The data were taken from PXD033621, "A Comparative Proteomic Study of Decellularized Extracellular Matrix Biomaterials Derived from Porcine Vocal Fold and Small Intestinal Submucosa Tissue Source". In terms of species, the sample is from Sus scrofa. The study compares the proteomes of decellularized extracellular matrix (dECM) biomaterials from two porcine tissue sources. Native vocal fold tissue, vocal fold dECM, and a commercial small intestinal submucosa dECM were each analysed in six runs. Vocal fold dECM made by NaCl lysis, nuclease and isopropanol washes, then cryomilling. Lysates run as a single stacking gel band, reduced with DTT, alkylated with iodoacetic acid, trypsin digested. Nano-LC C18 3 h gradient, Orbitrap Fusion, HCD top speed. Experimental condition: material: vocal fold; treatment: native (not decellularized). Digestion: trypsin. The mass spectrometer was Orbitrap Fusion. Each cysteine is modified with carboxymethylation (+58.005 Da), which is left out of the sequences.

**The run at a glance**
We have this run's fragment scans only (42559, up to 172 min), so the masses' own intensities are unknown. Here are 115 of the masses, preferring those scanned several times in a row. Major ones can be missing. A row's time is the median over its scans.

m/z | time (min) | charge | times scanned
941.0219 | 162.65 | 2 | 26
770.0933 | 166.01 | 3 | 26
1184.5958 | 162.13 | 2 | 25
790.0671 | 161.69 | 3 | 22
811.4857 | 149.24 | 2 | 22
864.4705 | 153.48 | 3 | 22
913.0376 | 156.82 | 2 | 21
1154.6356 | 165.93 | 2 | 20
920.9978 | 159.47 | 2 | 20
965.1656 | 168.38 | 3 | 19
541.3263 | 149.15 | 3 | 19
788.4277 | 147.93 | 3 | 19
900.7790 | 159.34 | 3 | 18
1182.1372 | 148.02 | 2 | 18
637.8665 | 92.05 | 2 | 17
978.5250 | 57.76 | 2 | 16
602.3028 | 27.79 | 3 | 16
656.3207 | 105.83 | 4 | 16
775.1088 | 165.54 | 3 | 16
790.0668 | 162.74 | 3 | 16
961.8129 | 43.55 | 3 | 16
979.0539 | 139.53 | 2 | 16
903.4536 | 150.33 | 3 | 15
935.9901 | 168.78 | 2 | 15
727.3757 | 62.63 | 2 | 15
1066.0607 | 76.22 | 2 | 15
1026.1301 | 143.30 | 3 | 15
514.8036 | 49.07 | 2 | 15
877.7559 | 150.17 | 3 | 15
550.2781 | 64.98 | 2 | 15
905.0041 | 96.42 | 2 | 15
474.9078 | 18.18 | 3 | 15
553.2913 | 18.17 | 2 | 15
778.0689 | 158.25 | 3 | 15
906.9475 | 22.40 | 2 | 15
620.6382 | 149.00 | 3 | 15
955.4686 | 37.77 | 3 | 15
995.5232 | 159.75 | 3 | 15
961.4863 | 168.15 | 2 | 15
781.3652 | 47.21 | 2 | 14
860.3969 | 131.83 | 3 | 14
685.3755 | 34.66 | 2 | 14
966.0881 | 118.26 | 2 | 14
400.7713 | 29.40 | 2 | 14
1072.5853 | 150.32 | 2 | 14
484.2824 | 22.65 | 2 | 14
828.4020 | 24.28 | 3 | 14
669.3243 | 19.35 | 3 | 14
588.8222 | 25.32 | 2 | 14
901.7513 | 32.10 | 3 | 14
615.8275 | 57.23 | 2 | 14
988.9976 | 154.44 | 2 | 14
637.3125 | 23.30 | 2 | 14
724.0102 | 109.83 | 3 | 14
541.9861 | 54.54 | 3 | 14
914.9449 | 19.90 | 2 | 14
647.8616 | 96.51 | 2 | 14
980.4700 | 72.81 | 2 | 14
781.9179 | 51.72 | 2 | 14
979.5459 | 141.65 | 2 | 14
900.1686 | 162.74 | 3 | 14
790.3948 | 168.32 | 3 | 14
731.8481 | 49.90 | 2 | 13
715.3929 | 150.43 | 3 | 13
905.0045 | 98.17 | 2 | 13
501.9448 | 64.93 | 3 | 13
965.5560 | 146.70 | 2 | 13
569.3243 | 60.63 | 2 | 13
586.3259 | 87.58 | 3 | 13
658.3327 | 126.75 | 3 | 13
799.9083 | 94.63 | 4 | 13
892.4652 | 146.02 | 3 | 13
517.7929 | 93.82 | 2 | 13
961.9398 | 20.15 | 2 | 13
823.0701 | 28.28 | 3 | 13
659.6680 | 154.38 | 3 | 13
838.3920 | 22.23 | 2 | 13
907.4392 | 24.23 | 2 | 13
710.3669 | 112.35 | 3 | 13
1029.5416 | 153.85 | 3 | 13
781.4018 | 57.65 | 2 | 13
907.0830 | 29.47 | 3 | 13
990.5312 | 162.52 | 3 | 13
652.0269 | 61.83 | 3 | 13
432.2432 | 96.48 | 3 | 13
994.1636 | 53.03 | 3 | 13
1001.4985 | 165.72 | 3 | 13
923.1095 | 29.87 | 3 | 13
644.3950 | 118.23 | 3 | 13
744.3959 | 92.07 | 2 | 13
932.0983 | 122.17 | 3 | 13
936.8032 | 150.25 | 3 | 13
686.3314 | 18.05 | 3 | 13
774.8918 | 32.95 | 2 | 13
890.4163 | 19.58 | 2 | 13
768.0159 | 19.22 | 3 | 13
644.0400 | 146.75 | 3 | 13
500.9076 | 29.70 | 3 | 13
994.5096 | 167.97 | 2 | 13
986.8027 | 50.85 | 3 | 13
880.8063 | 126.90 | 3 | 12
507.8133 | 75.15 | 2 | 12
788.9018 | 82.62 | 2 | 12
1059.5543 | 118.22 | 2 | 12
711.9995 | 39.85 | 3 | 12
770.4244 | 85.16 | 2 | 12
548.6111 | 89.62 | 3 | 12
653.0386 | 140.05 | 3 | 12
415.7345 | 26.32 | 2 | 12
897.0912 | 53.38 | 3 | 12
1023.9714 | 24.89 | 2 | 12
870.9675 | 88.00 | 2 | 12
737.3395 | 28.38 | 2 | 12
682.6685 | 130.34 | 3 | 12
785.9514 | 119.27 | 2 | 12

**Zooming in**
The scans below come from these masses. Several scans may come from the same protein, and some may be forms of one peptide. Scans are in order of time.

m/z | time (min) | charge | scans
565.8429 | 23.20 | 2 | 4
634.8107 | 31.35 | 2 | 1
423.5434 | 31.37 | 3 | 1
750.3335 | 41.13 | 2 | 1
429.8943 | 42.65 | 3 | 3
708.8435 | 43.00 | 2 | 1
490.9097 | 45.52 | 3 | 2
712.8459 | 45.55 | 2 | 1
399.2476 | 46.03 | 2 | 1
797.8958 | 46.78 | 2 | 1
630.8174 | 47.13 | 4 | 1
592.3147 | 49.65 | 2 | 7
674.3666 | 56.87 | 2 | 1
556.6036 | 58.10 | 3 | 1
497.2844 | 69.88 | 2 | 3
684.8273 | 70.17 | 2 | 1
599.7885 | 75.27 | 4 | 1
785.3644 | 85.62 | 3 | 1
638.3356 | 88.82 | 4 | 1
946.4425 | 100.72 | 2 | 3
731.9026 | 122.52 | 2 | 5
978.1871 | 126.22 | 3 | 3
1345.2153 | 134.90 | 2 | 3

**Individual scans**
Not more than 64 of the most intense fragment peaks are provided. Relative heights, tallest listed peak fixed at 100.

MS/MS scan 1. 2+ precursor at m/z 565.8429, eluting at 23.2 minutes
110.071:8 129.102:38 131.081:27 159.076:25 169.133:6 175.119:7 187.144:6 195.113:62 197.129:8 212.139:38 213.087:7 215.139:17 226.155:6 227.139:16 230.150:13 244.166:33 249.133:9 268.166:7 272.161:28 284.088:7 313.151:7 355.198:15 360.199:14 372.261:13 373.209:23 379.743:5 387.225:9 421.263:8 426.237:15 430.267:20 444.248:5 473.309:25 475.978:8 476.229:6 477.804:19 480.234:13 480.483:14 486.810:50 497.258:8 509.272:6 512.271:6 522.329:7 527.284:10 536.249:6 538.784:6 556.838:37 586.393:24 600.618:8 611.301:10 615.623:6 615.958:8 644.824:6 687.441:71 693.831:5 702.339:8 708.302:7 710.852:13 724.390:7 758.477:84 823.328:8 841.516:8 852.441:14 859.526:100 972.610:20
Suggested sequence: SALTATITKPK
How sure: 0.99
Protein: IgM (A0A480QMR6)
Peak identities: 244.166 y2, 372.261 y3, 473.309 y4, 586.393 y5, 687.441 y6, 758.477 y7, 379.743 y7 2+, 859.526 y8, 430.267 y8 2+, 972.610 y9, 486.810 y9 2+, 522.329 y10 2+, 159.076 b2, 272.161 b3, 373.209 b4, 444.248 b5, 129.102 y1-H2O, 226.155 y2-H2O, 227.139 y2-NH3, 841.516 y8-H2O, 421.263 y8-H2O 2+, 477.804 y9-H2O 2+, 355.198 b4-H2O, 426.237 b5-H2O, 527.284 b6-H2O, 131.081 a2, 556.838 p-H2O 2+, 187.144 LT-CO internal, 197.129 LT-H2O internal, 212.139 TK-H2O internal, 215.139 LT internal, 230.150 TK internal, 387.225 LTAT internal

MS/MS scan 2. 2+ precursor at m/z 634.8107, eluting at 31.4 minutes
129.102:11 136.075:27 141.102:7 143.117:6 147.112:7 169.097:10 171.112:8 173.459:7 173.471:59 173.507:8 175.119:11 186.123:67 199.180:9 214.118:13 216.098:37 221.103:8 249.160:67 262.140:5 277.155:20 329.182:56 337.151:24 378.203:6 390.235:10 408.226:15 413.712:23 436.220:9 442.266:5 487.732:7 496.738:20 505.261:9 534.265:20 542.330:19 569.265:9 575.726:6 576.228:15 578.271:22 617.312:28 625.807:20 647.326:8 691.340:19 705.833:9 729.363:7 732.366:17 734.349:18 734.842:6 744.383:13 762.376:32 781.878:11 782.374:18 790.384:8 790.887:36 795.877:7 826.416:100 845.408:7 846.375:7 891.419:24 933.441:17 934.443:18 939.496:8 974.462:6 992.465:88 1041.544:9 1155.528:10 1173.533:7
Suggested sequence: LYTEAWDKDK
How sure: 0.99
Protein: Nebulin isoform 3 (A0A481BBQ7)
Peak identities: 147.112 y1, 262.140 y2, 390.235 y3, 505.261 y4, 691.340 y5, 762.376 y6, 891.419 y7, 992.465 y8, 496.738 y8 2+, 1155.528 y9, 277.155 b2, 378.203 b3, 129.102 y1-H2O, 974.462 y8-H2O, 487.732 y8-H2O 2+, 569.265 y9-H2O 2+, 249.160 a2, 625.807 p-H2O 2+, 136.075 Y immonium

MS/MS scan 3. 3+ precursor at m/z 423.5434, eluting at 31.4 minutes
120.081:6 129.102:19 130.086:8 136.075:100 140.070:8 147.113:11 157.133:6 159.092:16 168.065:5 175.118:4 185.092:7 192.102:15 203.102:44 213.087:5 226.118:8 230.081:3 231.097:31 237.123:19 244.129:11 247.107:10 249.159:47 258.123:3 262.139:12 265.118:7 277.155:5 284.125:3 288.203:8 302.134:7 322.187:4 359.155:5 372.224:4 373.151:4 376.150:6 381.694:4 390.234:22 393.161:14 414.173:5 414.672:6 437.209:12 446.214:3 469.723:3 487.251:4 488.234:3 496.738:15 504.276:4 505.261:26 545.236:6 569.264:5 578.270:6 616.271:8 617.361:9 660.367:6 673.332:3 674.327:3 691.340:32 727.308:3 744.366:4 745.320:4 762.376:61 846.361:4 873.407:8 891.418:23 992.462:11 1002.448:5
Same neutral mass as scan 2, at another charge and at about the same time. The peaks in common include that scan's y2, y3, y4, y5, y6, y7, y8 and y8 2+.
Suggested sequence: LYTEAWDKDK
How sure: 0.99
Protein: Nebulin isoform 3 (A0A481BBQ7)
Peak identities: 147.113 y1, 262.139 y2, 390.234 y3, 505.261 y4, 691.340 y5, 762.376 y6, 381.694 y6 2+, 891.418 y7, 446.214 y7 2+, 992.462 y8, 496.738 y8 2+, 578.270 y9 2+, 277.155 b2, 129.102 y1-H2O, 130.086 y1-NH3, 244.129 y2-H2O, 372.224 y3-H2O, 487.251 y4-H2O, 488.234 y4-NH3, 673.332 y5-H2O, 744.366 y6-H2O, 873.407 y7-H2O, 437.209 y7-H2O 2+, 569.264 y9-H2O 2+, 249.159 a2, 203.102 TE-CO internal, 213.087 TE-H2O internal, 231.097 TE internal, 237.123 YT-CO internal, 247.107 YT-H2O internal, 258.123 AW internal, 265.118 YT internal, 284.125 TEA-H2O internal, 302.134 TEA internal, 359.155 DKD internal, 373.151 AWD internal, 545.236 WDKD internal, 136.075 Y immonium, 159.092 W immonium

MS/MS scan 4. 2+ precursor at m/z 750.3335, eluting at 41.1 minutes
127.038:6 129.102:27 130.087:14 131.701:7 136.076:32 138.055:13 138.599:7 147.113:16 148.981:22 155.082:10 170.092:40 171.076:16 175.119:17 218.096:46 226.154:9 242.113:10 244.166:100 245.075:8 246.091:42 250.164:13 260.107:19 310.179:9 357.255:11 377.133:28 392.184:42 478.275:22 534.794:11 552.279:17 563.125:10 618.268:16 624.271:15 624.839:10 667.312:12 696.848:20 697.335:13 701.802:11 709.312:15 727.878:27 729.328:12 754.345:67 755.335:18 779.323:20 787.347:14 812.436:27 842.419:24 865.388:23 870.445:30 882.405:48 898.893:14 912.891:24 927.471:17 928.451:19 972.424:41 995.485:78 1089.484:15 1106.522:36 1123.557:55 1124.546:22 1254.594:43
Suggested sequence: NMMQLQSDNQYK
How sure: 0.99
Protein: Nebulin isoform 3 (A0A481BBQ7)
Peak identities: 147.113 y1, 310.179 y2, 552.279 y4, 667.312 y5, 754.345 y6, 882.405 y7, 995.485 y8, 1123.557 y9, 1254.594 y10, 246.091 b2, 377.133 b3, 618.268 b5, 129.102 y1-H2O, 130.087 y1-NH3, 865.388 y7-NH3, 1106.522 y9-NH3, 218.096 a2, 136.076 Y immonium

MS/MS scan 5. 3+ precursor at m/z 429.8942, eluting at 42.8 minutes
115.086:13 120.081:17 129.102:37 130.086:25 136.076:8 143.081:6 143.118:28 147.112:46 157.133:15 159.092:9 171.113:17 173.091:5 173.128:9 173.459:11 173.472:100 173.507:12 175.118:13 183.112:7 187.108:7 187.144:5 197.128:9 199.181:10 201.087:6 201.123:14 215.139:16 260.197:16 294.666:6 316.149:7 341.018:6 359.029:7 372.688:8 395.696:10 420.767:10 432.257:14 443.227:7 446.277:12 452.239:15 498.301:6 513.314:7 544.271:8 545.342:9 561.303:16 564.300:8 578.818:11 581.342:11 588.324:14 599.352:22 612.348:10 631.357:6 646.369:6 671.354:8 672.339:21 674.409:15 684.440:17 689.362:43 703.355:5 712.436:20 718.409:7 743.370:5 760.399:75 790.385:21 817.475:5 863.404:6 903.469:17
Suggested sequence: AAEILSDHIYR
How sure: 0.99
Protein: Nebulin isoform 3 (A0A481BBQ7)
Peak identities: 175.118 y1, 588.324 y4, 294.666 y4 2+, 703.355 y5, 790.385 y6, 395.696 y6 2+, 903.469 y7, 452.239 y7 2+, 143.081 b2, 443.227 y7-H2O 2+, 564.300 y9-H2O 2+, 115.086 a2, 136.076 Y immonium

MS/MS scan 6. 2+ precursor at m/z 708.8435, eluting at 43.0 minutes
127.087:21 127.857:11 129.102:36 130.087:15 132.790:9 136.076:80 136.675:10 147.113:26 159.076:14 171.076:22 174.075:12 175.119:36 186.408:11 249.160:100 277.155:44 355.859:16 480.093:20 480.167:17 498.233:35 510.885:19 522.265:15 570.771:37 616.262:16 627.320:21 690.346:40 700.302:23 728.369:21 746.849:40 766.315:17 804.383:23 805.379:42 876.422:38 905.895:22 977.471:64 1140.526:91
Suggested sequence: YLYTADWNKDK
How sure: 0.99
Protein: Nebulin isoform 3 (A0A481BBQ7)
Peak identities: 147.113 y1, 805.379 y6, 876.422 y7, 977.471 y8, 1140.526 y9, 570.771 y9 2+, 277.155 b2, 129.102 y1-H2O, 130.087 y1-NH3, 249.160 a2, 136.076 Y immonium

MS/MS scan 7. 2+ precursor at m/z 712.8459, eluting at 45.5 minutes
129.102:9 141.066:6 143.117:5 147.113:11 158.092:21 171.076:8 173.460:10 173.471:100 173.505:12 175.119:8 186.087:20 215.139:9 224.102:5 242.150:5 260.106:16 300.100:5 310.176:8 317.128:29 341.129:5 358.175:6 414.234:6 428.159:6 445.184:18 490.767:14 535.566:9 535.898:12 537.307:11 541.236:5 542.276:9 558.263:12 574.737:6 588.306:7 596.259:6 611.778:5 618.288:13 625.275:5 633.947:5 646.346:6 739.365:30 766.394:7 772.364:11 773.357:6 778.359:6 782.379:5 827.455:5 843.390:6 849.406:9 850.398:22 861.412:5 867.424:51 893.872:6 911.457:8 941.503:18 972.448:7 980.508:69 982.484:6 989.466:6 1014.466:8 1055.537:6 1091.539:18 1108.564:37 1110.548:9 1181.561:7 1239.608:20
Suggested sequence: NAMQIQSDNLYK
How sure: 0.99
Protein: Nebulin isoform 3 (A0A481BBQ7)
Peak identities: 147.113 y1, 310.176 y2, 537.307 y4, 739.365 y6, 867.424 y7, 980.508 y8, 1108.564 y9, 1239.608 y10, 186.087 b2, 317.128 b3, 445.184 b4, 558.263 b5, 773.357 b7, 129.102 y1-H2O, 849.406 y7-H2O, 850.398 y7-NH3, 1091.539 y9-NH3, 300.100 b3-NH3, 428.159 b4-NH3, 541.236 b5-NH3, 158.092 a2, 242.150 QI internal, 260.106 MQ internal

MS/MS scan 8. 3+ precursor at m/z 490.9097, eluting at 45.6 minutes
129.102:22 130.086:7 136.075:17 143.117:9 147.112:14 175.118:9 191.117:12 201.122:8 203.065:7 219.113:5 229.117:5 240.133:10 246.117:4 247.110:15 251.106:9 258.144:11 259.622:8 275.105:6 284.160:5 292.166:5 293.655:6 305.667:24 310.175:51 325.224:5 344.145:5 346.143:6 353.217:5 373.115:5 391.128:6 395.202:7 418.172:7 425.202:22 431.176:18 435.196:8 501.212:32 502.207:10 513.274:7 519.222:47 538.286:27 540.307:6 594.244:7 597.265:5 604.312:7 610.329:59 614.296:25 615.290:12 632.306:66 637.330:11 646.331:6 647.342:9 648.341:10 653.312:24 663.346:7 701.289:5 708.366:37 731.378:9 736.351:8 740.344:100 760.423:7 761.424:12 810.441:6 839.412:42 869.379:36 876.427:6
Suggested sequence: KCQTLVSDIDYK
How sure: 0.99
Protein: a variant or close relative of Nebulin isoform 3 (A0A481BBQ7)
Peak identities: 147.112 y1, 310.175 y2, 425.202 y3, 538.286 y4, 653.312 y5, 740.344 y6, 839.412 y7, 418.172 b3, 519.222 b4, 632.306 b5, 731.378 b6, 129.102 y1-H2O, 130.086 y1-NH3, 292.166 y2-H2O, 501.212 b4-H2O, 251.106 b4-H2O 2+, 614.296 b5-H2O, 604.312 a5, 201.122 DI-CO internal, 203.065 SD internal, 229.117 DI internal, 344.145 DID internal, 373.115 CQT-H2O internal, 391.128 CQT internal, 431.176 SDID internal, 136.075 Y immonium

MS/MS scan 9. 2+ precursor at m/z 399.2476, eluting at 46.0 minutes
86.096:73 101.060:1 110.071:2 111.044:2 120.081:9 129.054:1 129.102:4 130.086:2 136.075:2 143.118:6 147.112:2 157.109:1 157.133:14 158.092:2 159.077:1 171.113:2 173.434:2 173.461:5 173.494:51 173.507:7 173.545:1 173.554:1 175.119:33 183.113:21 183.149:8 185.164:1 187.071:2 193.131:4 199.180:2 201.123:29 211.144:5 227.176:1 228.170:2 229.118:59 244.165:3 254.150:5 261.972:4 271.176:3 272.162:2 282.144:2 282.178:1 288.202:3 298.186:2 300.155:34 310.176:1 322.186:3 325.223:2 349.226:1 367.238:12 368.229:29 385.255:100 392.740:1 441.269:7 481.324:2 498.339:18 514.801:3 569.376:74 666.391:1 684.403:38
Suggested sequence: LDAIPIR
How sure: 0.99
Protein: a variant or close relative of Nebulin isoform 3 (A0A481BBQ7)
Peak identities: 175.119 y1, 288.202 y2, 385.255 y3, 498.339 y4, 569.376 y5, 684.403 y6, 229.118 b2, 300.155 b3, 157.109 y1-H2O, 158.092 y1-NH3, 271.176 y2-NH3, 368.229 y3-NH3, 666.391 y6-H2O, 282.144 b3-H2O, 201.123 a2, 272.162 a3, 159.077 DA-CO internal, 183.149 IP-CO internal, 187.071 DA internal, 211.144 IP internal, 86.096 L/I immonium

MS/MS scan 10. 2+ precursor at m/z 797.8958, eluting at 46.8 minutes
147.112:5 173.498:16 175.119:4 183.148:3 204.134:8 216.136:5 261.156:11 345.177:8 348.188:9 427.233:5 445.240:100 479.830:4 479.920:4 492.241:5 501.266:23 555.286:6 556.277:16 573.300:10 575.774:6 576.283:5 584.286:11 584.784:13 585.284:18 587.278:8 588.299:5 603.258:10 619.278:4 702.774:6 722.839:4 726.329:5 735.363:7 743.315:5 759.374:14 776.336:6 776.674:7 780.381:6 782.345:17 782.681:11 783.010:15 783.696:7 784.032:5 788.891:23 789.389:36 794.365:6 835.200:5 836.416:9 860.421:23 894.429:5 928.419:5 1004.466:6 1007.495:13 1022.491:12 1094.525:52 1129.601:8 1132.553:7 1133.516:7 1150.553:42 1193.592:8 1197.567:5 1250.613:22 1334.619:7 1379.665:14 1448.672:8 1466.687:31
Suggested sequence: KSEGVSFTWQPSGGK
How sure: 0.99
Protein: IgM (A0A480QMR6)
Peak identities: 147.112 y1, 204.134 y2, 261.156 y3, 348.188 y4, 445.240 y5, 573.300 y6, 759.374 y7, 860.421 y8, 1007.495 y9, 1094.525 y10, 1193.592 y11, 1250.613 y12, 1379.665 y13, 1466.687 y14, 216.136 b2, 345.177 b3, 501.266 b5, 588.299 b6, 735.363 b7, 836.416 b8, 1022.491 b9, 1150.553 b10, 575.774 b10 2+, 1334.619 b12, 1448.672 b14, 427.233 y5-H2O, 555.286 y6-H2O, 556.277 y6-NH3, 1132.553 b10-H2O, 1133.516 b10-NH3, 788.891 p-H2O 2+, 789.389 p-NH3 2+

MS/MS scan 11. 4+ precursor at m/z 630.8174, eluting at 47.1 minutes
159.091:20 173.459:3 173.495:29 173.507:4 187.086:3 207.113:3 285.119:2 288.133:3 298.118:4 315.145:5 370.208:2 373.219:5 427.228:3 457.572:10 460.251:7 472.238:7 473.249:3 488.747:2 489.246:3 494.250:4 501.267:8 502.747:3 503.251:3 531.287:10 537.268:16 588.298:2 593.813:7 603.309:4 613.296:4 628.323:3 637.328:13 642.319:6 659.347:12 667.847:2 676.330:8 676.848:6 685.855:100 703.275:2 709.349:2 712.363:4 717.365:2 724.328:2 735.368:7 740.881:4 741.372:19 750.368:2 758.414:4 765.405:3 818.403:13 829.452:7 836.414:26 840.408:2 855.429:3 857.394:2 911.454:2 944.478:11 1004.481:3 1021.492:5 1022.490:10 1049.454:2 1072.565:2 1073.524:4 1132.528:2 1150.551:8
Relative to scan 10, this peptide measures about 925.46 Da heavier. Shared peaks include that scan's b5, b6, b7, b8, b9 and b10. Moved by the same mass: that scan's y1 to 1072.565 (y10 here).
Suggested sequence: KSEGVSFTWQPSGGKDAVQASPTR
How sure: 0.99
Protein: IgM (A0A480QMR6)
Peak identities: 373.219 y3, 460.251 y4, 531.287 y5, 659.347 y6, 758.414 y7, 829.452 y8, 944.478 y9, 1072.565 y10, 593.813 y12 2+, 637.328 y13 2+, 685.855 y14 2+, 457.572 y14 3+, 501.267 b5, 588.298 b6, 735.368 b7, 836.414 b8, 1022.490 b9, 1150.551 b10, 642.319 y6-NH3, 628.323 y13-H2O 2+, 676.848 y14-H2O 2+, 740.881 y15-H2O 2+, 741.372 y15-NH3 2+, 818.403 b8-H2O, 1004.481 b9-H2O, 502.747 b9-H2O 2+, 288.133 TW internal, 315.145 WQ internal, 370.208 AVQA internal, 427.228 PSGGK internal, 159.091 W immonium, 503.251 b9-H2O 2+ M+1

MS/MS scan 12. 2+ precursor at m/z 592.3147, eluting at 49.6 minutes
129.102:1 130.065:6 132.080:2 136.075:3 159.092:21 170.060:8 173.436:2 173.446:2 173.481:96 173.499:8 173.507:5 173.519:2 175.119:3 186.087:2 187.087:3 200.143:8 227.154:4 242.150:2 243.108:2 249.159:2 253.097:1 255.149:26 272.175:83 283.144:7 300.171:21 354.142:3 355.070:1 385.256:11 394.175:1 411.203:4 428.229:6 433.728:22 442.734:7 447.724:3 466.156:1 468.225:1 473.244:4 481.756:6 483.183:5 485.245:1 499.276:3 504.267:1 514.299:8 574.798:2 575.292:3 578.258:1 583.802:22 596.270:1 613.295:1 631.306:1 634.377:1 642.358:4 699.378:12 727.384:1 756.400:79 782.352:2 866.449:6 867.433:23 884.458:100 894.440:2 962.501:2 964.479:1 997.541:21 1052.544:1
Suggested sequence: WLQGGQELPR
How sure: 0.99
Protein: IgM (A0A480QMR6)
Peak identities: 175.119 y1, 272.175 y2, 385.256 y3, 514.299 y4, 642.358 y5, 699.378 y6, 756.400 y7, 884.458 y8, 442.734 y8 2+, 997.541 y9, 499.276 y9 2+, 300.171 b2, 428.229 b3, 866.449 y8-H2O, 867.433 y8-NH3, 433.728 y8-H2O 2+, 411.203 b3-NH3, 468.225 b4-NH3, 782.352 b7-NH3, 894.440 b8-H2O, 583.802 p-NH3 2+, 186.087 QG internal, 242.150 LQ internal, 243.108 QGG internal, 159.092 W immonium

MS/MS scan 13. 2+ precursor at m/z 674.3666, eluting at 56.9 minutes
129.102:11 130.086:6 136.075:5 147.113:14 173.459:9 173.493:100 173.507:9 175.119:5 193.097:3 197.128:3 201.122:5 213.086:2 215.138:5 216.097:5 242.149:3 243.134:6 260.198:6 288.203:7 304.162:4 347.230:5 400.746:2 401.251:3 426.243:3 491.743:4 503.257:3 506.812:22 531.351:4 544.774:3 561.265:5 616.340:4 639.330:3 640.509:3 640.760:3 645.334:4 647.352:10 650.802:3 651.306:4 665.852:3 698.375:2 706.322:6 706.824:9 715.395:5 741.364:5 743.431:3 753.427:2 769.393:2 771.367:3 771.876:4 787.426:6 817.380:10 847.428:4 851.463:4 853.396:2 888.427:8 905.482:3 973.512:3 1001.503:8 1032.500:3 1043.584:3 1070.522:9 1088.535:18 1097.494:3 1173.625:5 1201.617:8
Suggested sequence: GYDLRPDAISIK
How sure: 0.99
Protein: Nebulin isoform 3 (A0A481BBQ7)
Peak identities: 147.113 y1, 260.198 y2, 347.230 y3, 531.351 y5, 743.431 y7, 506.812 y9 2+, 817.380 b7, 888.427 b8, 1001.503 b9, 1088.535 b10, 544.774 b10 2+, 1201.617 b11, 129.102 y1-H2O, 130.086 y1-NH3, 1070.522 b10-H2O, 193.097 a2, 973.512 a9, 1173.625 a11, 665.852 p-NH3 2+, 136.075 Y immonium

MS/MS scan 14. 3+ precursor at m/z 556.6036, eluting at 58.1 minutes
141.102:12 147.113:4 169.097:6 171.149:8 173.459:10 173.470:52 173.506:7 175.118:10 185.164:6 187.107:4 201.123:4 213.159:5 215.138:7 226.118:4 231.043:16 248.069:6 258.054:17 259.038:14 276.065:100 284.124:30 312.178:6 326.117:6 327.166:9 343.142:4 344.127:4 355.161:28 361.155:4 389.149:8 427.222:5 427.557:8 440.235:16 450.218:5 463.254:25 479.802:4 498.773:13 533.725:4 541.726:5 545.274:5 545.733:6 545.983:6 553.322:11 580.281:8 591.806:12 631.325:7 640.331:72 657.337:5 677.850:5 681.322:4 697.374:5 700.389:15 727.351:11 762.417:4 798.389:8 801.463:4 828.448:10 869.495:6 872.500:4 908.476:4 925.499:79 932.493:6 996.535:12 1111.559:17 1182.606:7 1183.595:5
Suggested sequence: CNIPADAPQFIQHR
How sure: 0.99
Protein: Nebulin isoform 3 (A0A481BBQ7)
Peak identities: 175.118 y1, 312.178 y2, 440.235 y3, 553.322 y4, 700.389 y5, 828.448 y6, 925.499 y7, 463.254 y7 2+, 996.535 y8, 498.773 y8 2+, 1111.559 y9, 1182.606 y10, 591.806 y10 2+, 640.331 y11 2+, 427.222 y11 3+, 276.065 b2, 389.149 b3, 908.476 y7-NH3, 631.325 y11-H2O 2+, 258.054 b2-H2O, 259.038 b2-NH3, 248.069 a2, 361.155 a3, 141.102 PA-CO internal, 169.097 PA internal, 226.118 PQ internal, 284.124 PAD internal, 355.161 PADA internal

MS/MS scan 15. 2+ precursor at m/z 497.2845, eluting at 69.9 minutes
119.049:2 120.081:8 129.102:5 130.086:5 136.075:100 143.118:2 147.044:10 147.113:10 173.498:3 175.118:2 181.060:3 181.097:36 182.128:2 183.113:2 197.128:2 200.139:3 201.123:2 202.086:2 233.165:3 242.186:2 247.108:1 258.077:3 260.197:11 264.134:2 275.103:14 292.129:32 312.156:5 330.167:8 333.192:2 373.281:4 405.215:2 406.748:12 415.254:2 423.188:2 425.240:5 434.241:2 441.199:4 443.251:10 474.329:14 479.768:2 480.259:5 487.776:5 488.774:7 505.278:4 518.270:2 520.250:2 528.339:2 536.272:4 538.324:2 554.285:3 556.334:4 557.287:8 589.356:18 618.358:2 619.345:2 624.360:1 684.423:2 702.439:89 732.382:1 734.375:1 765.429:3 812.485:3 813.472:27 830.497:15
Suggested sequence: YQLDTLLK
How sure: 0.99
Protein: Nebulin isoform 3 (A0A481BBQ7)
Peak identities: 147.113 y1, 260.197 y2, 373.281 y3, 474.329 y4, 589.356 y5, 702.439 y6, 830.497 y7, 292.129 b2, 405.215 b3, 734.375 b6, 129.102 y1-H2O, 130.086 y1-NH3, 242.186 y2-H2O, 684.423 y6-H2O, 812.485 y7-H2O, 813.472 y7-NH3, 406.748 y7-H2O 2+, 275.103 b2-NH3, 264.134 a2, 488.774 p-NH3 2+, 312.156 LDT-H2O internal, 330.167 LDT internal, 443.251 LDTL internal, 136.075 Y immonium

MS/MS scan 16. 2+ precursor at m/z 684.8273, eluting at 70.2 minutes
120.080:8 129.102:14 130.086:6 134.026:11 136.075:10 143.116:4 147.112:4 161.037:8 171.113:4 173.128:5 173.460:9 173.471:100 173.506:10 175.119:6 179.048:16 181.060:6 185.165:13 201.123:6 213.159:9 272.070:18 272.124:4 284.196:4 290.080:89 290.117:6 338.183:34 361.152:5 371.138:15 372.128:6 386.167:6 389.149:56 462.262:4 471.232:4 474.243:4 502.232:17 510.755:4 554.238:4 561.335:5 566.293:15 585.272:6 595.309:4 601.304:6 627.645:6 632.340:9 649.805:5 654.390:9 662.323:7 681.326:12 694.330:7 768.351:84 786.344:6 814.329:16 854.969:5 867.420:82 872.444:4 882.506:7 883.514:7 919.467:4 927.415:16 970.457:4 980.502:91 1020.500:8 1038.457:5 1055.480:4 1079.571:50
Suggested sequence: CQVLVSDIDYR
How sure: 0.99
Protein: Nebulin isoform 3 (A0A481BBQ7)
Peak identities: 175.119 y1, 338.183 y2, 566.293 y4, 681.326 y5, 768.351 y6, 867.420 y7, 980.502 y8, 1079.571 y9, 290.080 b2, 389.149 b3, 502.232 b4, 601.304 b5, 595.309 y10-H2O 2+, 272.070 b2-H2O, 371.138 b3-H2O, 134.026 a1, 361.152 a3, 185.165 VL-CO internal, 213.159 VL internal, 136.075 Y immonium

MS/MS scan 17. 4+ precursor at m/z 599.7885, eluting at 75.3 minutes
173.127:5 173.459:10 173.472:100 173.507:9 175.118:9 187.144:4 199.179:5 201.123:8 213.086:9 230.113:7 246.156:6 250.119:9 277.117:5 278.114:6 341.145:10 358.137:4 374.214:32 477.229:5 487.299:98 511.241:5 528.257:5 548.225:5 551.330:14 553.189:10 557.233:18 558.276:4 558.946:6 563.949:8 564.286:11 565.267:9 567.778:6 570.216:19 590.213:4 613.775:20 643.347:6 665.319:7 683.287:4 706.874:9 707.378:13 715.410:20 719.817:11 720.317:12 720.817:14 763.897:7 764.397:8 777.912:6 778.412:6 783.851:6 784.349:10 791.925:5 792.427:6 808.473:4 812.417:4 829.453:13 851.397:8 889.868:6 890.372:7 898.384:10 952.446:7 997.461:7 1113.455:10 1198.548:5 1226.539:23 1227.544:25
Suggested sequence: NYLHHWTCLPDQNDIIQAR via the M+1 peak
How sure: 0.99
Protein: Nebulin isoform 3 (A0A481BBQ7)
Peak identities: 175.118 y1, 246.156 y2, 374.214 y3, 487.299 y4, 715.410 y6, 829.453 y7, 278.114 b2, 528.257 b4, 665.319 b5, 851.397 b6, 952.446 b7, 1113.455 b8, 557.233 b8 2+, 1226.539 b9, 613.775 b9 2+, 719.817 b11 2+, 783.851 b12 2+, 898.384 b14 2+, 812.417 y7-NH3, 548.225 b8-H2O 2+, 889.868 b14-NH3 2+, 250.119 a2, 1198.548 a9, 213.086 PD internal, 341.145 PDQ internal, 358.137 DQN internal, 570.216 PDQND internal, 720.317 b11 2+ M+1, 720.817 b11 2+ M+2, 784.349 b12 2+ M+1, 890.372 b14-NH3 2+ M+1, 1227.544 b9 M+1

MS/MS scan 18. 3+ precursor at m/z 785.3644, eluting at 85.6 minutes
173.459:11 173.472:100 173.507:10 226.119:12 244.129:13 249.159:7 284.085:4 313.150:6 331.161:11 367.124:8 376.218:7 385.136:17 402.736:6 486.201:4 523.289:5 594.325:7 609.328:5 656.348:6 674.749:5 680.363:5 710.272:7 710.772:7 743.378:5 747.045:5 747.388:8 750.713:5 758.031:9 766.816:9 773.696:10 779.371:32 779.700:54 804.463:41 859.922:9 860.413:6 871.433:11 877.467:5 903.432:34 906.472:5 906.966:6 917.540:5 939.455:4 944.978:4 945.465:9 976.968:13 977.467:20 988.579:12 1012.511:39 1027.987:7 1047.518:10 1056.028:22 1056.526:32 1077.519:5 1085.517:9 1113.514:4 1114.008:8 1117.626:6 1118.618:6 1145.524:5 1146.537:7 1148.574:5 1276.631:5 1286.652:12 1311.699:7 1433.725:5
Suggested sequence: QGDTFSCM(+15.99)VGHEALPLAFTQK
How sure: 0.99
Protein: IgM (A0A480QMR6)
Peak identities: 376.218 y3, 523.289 y4, 594.325 y5, 804.463 y7, 402.736 y7 2+, 917.540 y8, 988.579 y9, 1117.626 y10, 1311.699 y12, 656.348 y12 2+, 859.922 y15 2+, 903.432 y16 2+, 976.968 y17 2+, 1113.514 y20 2+, 871.433 y16-CH4SO 2+, 284.085 b3-NH3, 385.136 b4-NH3, 674.749 b12-H2O 2+, 710.272 b13-H2O 2+, 710.772 b13-NH3 2+, 766.816 b14-H2O 2+, 779.371 p-H2O 3+, 779.700 p-NH3 3+, 977.467 y17 2+ M+1, 1114.008 y20 2+ M+1

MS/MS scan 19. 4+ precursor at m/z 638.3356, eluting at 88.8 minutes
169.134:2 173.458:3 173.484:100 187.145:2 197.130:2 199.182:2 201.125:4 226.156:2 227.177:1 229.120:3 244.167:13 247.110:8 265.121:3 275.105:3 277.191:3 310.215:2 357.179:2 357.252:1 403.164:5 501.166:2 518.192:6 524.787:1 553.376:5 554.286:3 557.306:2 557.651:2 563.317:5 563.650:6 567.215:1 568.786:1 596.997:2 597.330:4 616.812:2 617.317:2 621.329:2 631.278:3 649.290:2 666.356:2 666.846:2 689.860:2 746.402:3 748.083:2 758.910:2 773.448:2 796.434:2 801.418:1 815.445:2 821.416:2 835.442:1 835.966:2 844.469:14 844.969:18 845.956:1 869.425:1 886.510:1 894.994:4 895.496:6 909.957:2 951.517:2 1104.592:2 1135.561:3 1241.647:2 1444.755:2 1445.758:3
Suggested sequence: EYQDLLTPVLHHTTEGYPVIPK
How sure: 0.99
Protein: Phosphorylase b kinase regulatory subunit (A0A8D1KB39)
Peak identities: 244.167 y2, 357.252 y3, 553.376 y5, 277.191 y5 2+, 773.448 y7, 1104.592 y10, 1241.647 y11, 621.329 y11 2+, 689.860 y12 2+, 746.402 y13 2+, 844.469 y15 2+, 563.317 y15 3+, 894.994 y16 2+, 596.997 y16 3+, 951.517 y17 2+, 649.290 b5, 226.156 y2-H2O, 835.442 y15-H2O 2+, 835.966 y15-NH3 2+, 275.105 b2-H2O, 403.164 b3-H2O, 518.192 b4-H2O, 631.278 b5-H2O, 265.121 a2, 310.215 PVL internal, 357.179 QDL internal, 563.650 y15 3+ M+1, 597.330 y16 3+ M+1, 844.969 y15 2+ M+1, 895.496 y16 2+ M+1

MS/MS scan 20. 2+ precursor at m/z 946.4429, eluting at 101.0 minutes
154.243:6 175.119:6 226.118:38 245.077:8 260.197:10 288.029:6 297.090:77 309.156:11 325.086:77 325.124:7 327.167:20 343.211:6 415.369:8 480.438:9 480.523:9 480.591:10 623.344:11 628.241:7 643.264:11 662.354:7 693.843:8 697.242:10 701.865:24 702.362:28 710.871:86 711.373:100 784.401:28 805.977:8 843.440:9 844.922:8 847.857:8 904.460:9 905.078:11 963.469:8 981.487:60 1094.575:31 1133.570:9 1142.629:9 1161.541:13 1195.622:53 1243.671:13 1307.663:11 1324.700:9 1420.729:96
Suggested sequence: CYFPQTITQEYEAIK
How sure: 0.99
Protein: Nebulin isoform 3 (A0A481BBQ7)
Peak identities: 260.197 y2, 623.344 y5, 981.487 y8, 1094.575 y9, 1195.622 y10, 662.354 y11 2+, 1420.729 y12, 710.871 y12 2+, 784.401 y13 2+, 325.086 b2, 963.469 y8-H2O, 701.865 y12-H2O 2+, 702.362 y12-NH3 2+, 297.090 a2, 226.118 PQ internal, 309.156 PQT-H2O internal, 327.167 PQT internal, 711.373 y12 2+ M+1

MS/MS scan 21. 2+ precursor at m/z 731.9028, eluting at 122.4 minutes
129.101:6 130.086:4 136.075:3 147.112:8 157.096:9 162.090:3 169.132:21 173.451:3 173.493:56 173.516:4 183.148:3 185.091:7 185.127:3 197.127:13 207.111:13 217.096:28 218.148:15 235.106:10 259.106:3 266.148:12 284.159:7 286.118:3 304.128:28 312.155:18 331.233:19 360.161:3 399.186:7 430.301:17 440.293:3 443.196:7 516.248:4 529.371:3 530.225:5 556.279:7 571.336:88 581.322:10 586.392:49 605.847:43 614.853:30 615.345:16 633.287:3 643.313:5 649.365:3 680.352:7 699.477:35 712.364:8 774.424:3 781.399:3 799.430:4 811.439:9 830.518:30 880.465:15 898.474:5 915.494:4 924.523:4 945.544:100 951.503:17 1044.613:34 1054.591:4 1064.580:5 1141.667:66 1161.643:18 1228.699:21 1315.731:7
Suggested sequence: FSSPVDMLGVVLAK
How sure: 0.99
Protein: a variant or close relative of Nebulin isoform 3 (A0A481BBQ7)
Peak identities: 147.112 y1, 218.148 y2, 331.233 y3, 430.301 y4, 529.371 y5, 586.392 y6, 699.477 y7, 830.518 y8, 945.544 y9, 1044.613 y10, 1141.667 y11, 571.336 y11 2+, 1228.699 y12, 614.853 y12 2+, 1315.731 y13, 235.106 b2, 633.287 b6, 129.101 y1-H2O, 130.086 y1-NH3, 605.847 y12-H2O 2+, 649.365 y13-H2O 2+, 217.096 b2-H2O, 304.128 b3-H2O, 207.111 a2, 157.096 GV internal, 169.132 PV-CO internal, 185.091 SP internal, 185.127 LA internal, 197.127 PV internal, 266.148 SPV-H2O internal, 284.159 SPV internal, 312.155 PVD internal, 360.161 DML internal, 399.186 SPVD internal, 443.196 PVDM internal, 556.279 PVDML internal

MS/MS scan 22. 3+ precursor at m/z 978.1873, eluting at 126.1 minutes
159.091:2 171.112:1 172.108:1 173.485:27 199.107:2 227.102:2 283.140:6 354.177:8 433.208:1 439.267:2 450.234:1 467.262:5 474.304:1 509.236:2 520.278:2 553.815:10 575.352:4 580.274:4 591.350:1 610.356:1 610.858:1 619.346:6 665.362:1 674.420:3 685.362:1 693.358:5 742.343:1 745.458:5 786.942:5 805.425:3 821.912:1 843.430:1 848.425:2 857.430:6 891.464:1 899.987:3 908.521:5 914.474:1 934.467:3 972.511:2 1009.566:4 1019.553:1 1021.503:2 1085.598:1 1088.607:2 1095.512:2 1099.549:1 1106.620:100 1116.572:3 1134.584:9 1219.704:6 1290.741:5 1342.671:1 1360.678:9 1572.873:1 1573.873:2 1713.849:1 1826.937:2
Suggested sequence: DKYLVWESLPEPGQAIPTYAVTSVLR
How sure: 0.99
Protein: IgM (A0A480QMR6)
Peak identities: 474.304 y4, 575.352 y5, 674.420 y6, 745.458 y7, 908.521 y8, 1009.566 y9, 1106.620 y10, 553.815 y10 2+, 1219.704 y11, 610.356 y11 2+, 1290.741 y12, 1572.873 y15, 786.942 y15 2+, 899.987 y17 2+, 520.278 b4, 619.346 b5, 805.425 b6, 934.467 b7, 1021.503 b8, 1134.584 b9, 1360.678 b11, 821.912 b14 2+, 1713.849 b15, 857.430 b15 2+, 1826.937 b16, 1088.607 y10-H2O, 227.102 b2-NH3, 1116.572 b9-H2O, 1342.671 b11-H2O, 848.425 b15-H2O 2+, 591.350 a5, 972.511 p-NH3 3+, 171.112 AV internal, 199.107 PT internal, 283.140 PGQ internal, 354.177 PGQA internal, 433.208 PTYA internal, 467.262 PGQAI internal, 509.236 PEPGQ internal, 580.274 PEPGQA internal, 159.091 W immonium, 610.858 y11 2+ M+1, 1573.873 y15 M+1

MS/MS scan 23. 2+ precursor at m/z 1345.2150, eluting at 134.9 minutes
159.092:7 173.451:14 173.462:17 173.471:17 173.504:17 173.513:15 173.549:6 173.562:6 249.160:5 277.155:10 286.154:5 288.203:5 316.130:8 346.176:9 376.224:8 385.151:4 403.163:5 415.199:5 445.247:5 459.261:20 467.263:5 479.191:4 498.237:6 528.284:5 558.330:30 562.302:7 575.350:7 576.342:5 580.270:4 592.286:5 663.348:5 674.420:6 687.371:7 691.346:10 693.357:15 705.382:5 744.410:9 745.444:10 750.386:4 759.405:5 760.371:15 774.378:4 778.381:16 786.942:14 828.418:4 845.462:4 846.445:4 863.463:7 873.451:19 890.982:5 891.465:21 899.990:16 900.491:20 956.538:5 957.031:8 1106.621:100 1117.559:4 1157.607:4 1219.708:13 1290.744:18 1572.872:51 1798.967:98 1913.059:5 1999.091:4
Against scan 22, this peptide measures about 243.12 Da lighter. Recurring here: scan 22's y5, y6, y10, y11, y12, y15, y15 2+ and y17 2+. Moved by the same mass: scan 22's b4 to 277.155 (b2 here), b5 to 376.224 (b3 here), b6 to 562.302 (b4 here), b7 to 691.346 (b5 here), b8 to 778.381 (b6 here).
Suggested sequence: YLVWESLPEPGQAIPTYAVTSVLR
How sure: 0.99
Protein: IgM (A0A480QMR6)
Peak identities: 288.203 y2, 575.350 y5, 674.420 y6, 1106.621 y10, 1219.708 y11, 1290.744 y12, 1572.872 y15, 786.942 y15 2+, 1798.967 y17, 899.990 y17 2+, 956.538 y18 2+, 1999.091 y19, 1157.607 y21 2+, 277.155 b2, 376.224 b3, 562.302 b4, 691.346 b5, 778.381 b6, 891.465 b7, 1117.559 b9, 558.330 y5-NH3, 890.982 y17-H2O 2+, 760.371 b6-H2O, 873.451 b7-H2O, 249.160 a2, 663.348 a5, 750.386 a6, 863.463 a7, 286.154 VW internal, 316.130 WE internal, 385.151 WES-H2O internal, 403.163 WES internal, 415.199 VWE internal, 467.263 PGQAI internal, 528.284 LVWE internal, 580.270 PEPGQA internal, 159.092 W immonium, 900.491 y17 2+ M+1

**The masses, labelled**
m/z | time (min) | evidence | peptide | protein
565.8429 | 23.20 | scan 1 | SALTATITKPK | IgM (A0A480QMR6)
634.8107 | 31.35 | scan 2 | LYTEAWDKDK | Nebulin isoform 3 (A0A481BBQ7)
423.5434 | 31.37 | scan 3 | LYTEAWDKDK | Nebulin isoform 3 (A0A481BBQ7)
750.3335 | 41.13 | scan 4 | NMMQLQSDNQYK | Nebulin isoform 3 (A0A481BBQ7)
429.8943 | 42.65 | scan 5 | AAEILSDHIYR | Nebulin isoform 3 (A0A481BBQ7)
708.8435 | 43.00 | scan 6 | YLYTADWNKDK | Nebulin isoform 3 (A0A481BBQ7)
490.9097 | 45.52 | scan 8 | KCQTLVSDIDYK | a variant or close relative of Nebulin isoform 3 (A0A481BBQ7)
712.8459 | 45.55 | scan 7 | NAMQIQSDNLYK | Nebulin isoform 3 (A0A481BBQ7)
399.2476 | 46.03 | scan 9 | LDAIPIR | a variant or close relative of Nebulin isoform 3 (A0A481BBQ7)
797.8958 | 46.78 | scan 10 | KSEGVSFTWQPSGGK | IgM (A0A480QMR6)
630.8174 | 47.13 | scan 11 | KSEGVSFTWQPSGGKDAVQASPTR | IgM (A0A480QMR6)
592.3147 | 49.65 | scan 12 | WLQGGQELPR | IgM (A0A480QMR6)
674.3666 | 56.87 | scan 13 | GYDLRPDAISIK | Nebulin isoform 3 (A0A481BBQ7)
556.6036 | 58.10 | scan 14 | CNIPADAPQFIQHR | Nebulin isoform 3 (A0A481BBQ7)
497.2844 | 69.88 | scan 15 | YQLDTLLK | Nebulin isoform 3 (A0A481BBQ7)
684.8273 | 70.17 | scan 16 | CQVLVSDIDYR | Nebulin isoform 3 (A0A481BBQ7)
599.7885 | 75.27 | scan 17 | NYLHHWTCLPDQNDIIQAR via the M+1 peak | Nebulin isoform 3 (A0A481BBQ7)
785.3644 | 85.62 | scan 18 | QGDTFSCM(+15.99)VGHEALPLAFTQK | IgM (A0A480QMR6)
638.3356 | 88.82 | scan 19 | EYQDLLTPVLHHTTEGYPVIPK | Phosphorylase b kinase regulatory subunit (A0A8D1KB39)
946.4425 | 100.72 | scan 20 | CYFPQTITQEYEAIK | Nebulin isoform 3 (A0A481BBQ7)
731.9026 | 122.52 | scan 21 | FSSPVDMLGVVLAK | a variant or close relative of Nebulin isoform 3 (A0A481BBQ7)
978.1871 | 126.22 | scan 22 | DKYLVWESLPEPGQAIPTYAVTSVLR | IgM (A0A480QMR6)
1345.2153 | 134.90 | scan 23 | YLVWESLPEPGQAIPTYAVTSVLR | IgM (A0A480QMR6)

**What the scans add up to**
- Scans 1, 10, 11, 12, 18, 22 and 23: 7 peptides of IgM (A0A480QMR6). These scans cover residues 181-204, 240-250, 292-327 and 335-355 of its 381 residues.
- Scans 2, 3, 4, 5, 6, 7, 8, 9, 13, 14, 15, 16, 17, 20 and 21: 14 peptides of Nebulin isoform 3 (A0A481BBQ7) or of its close relatives.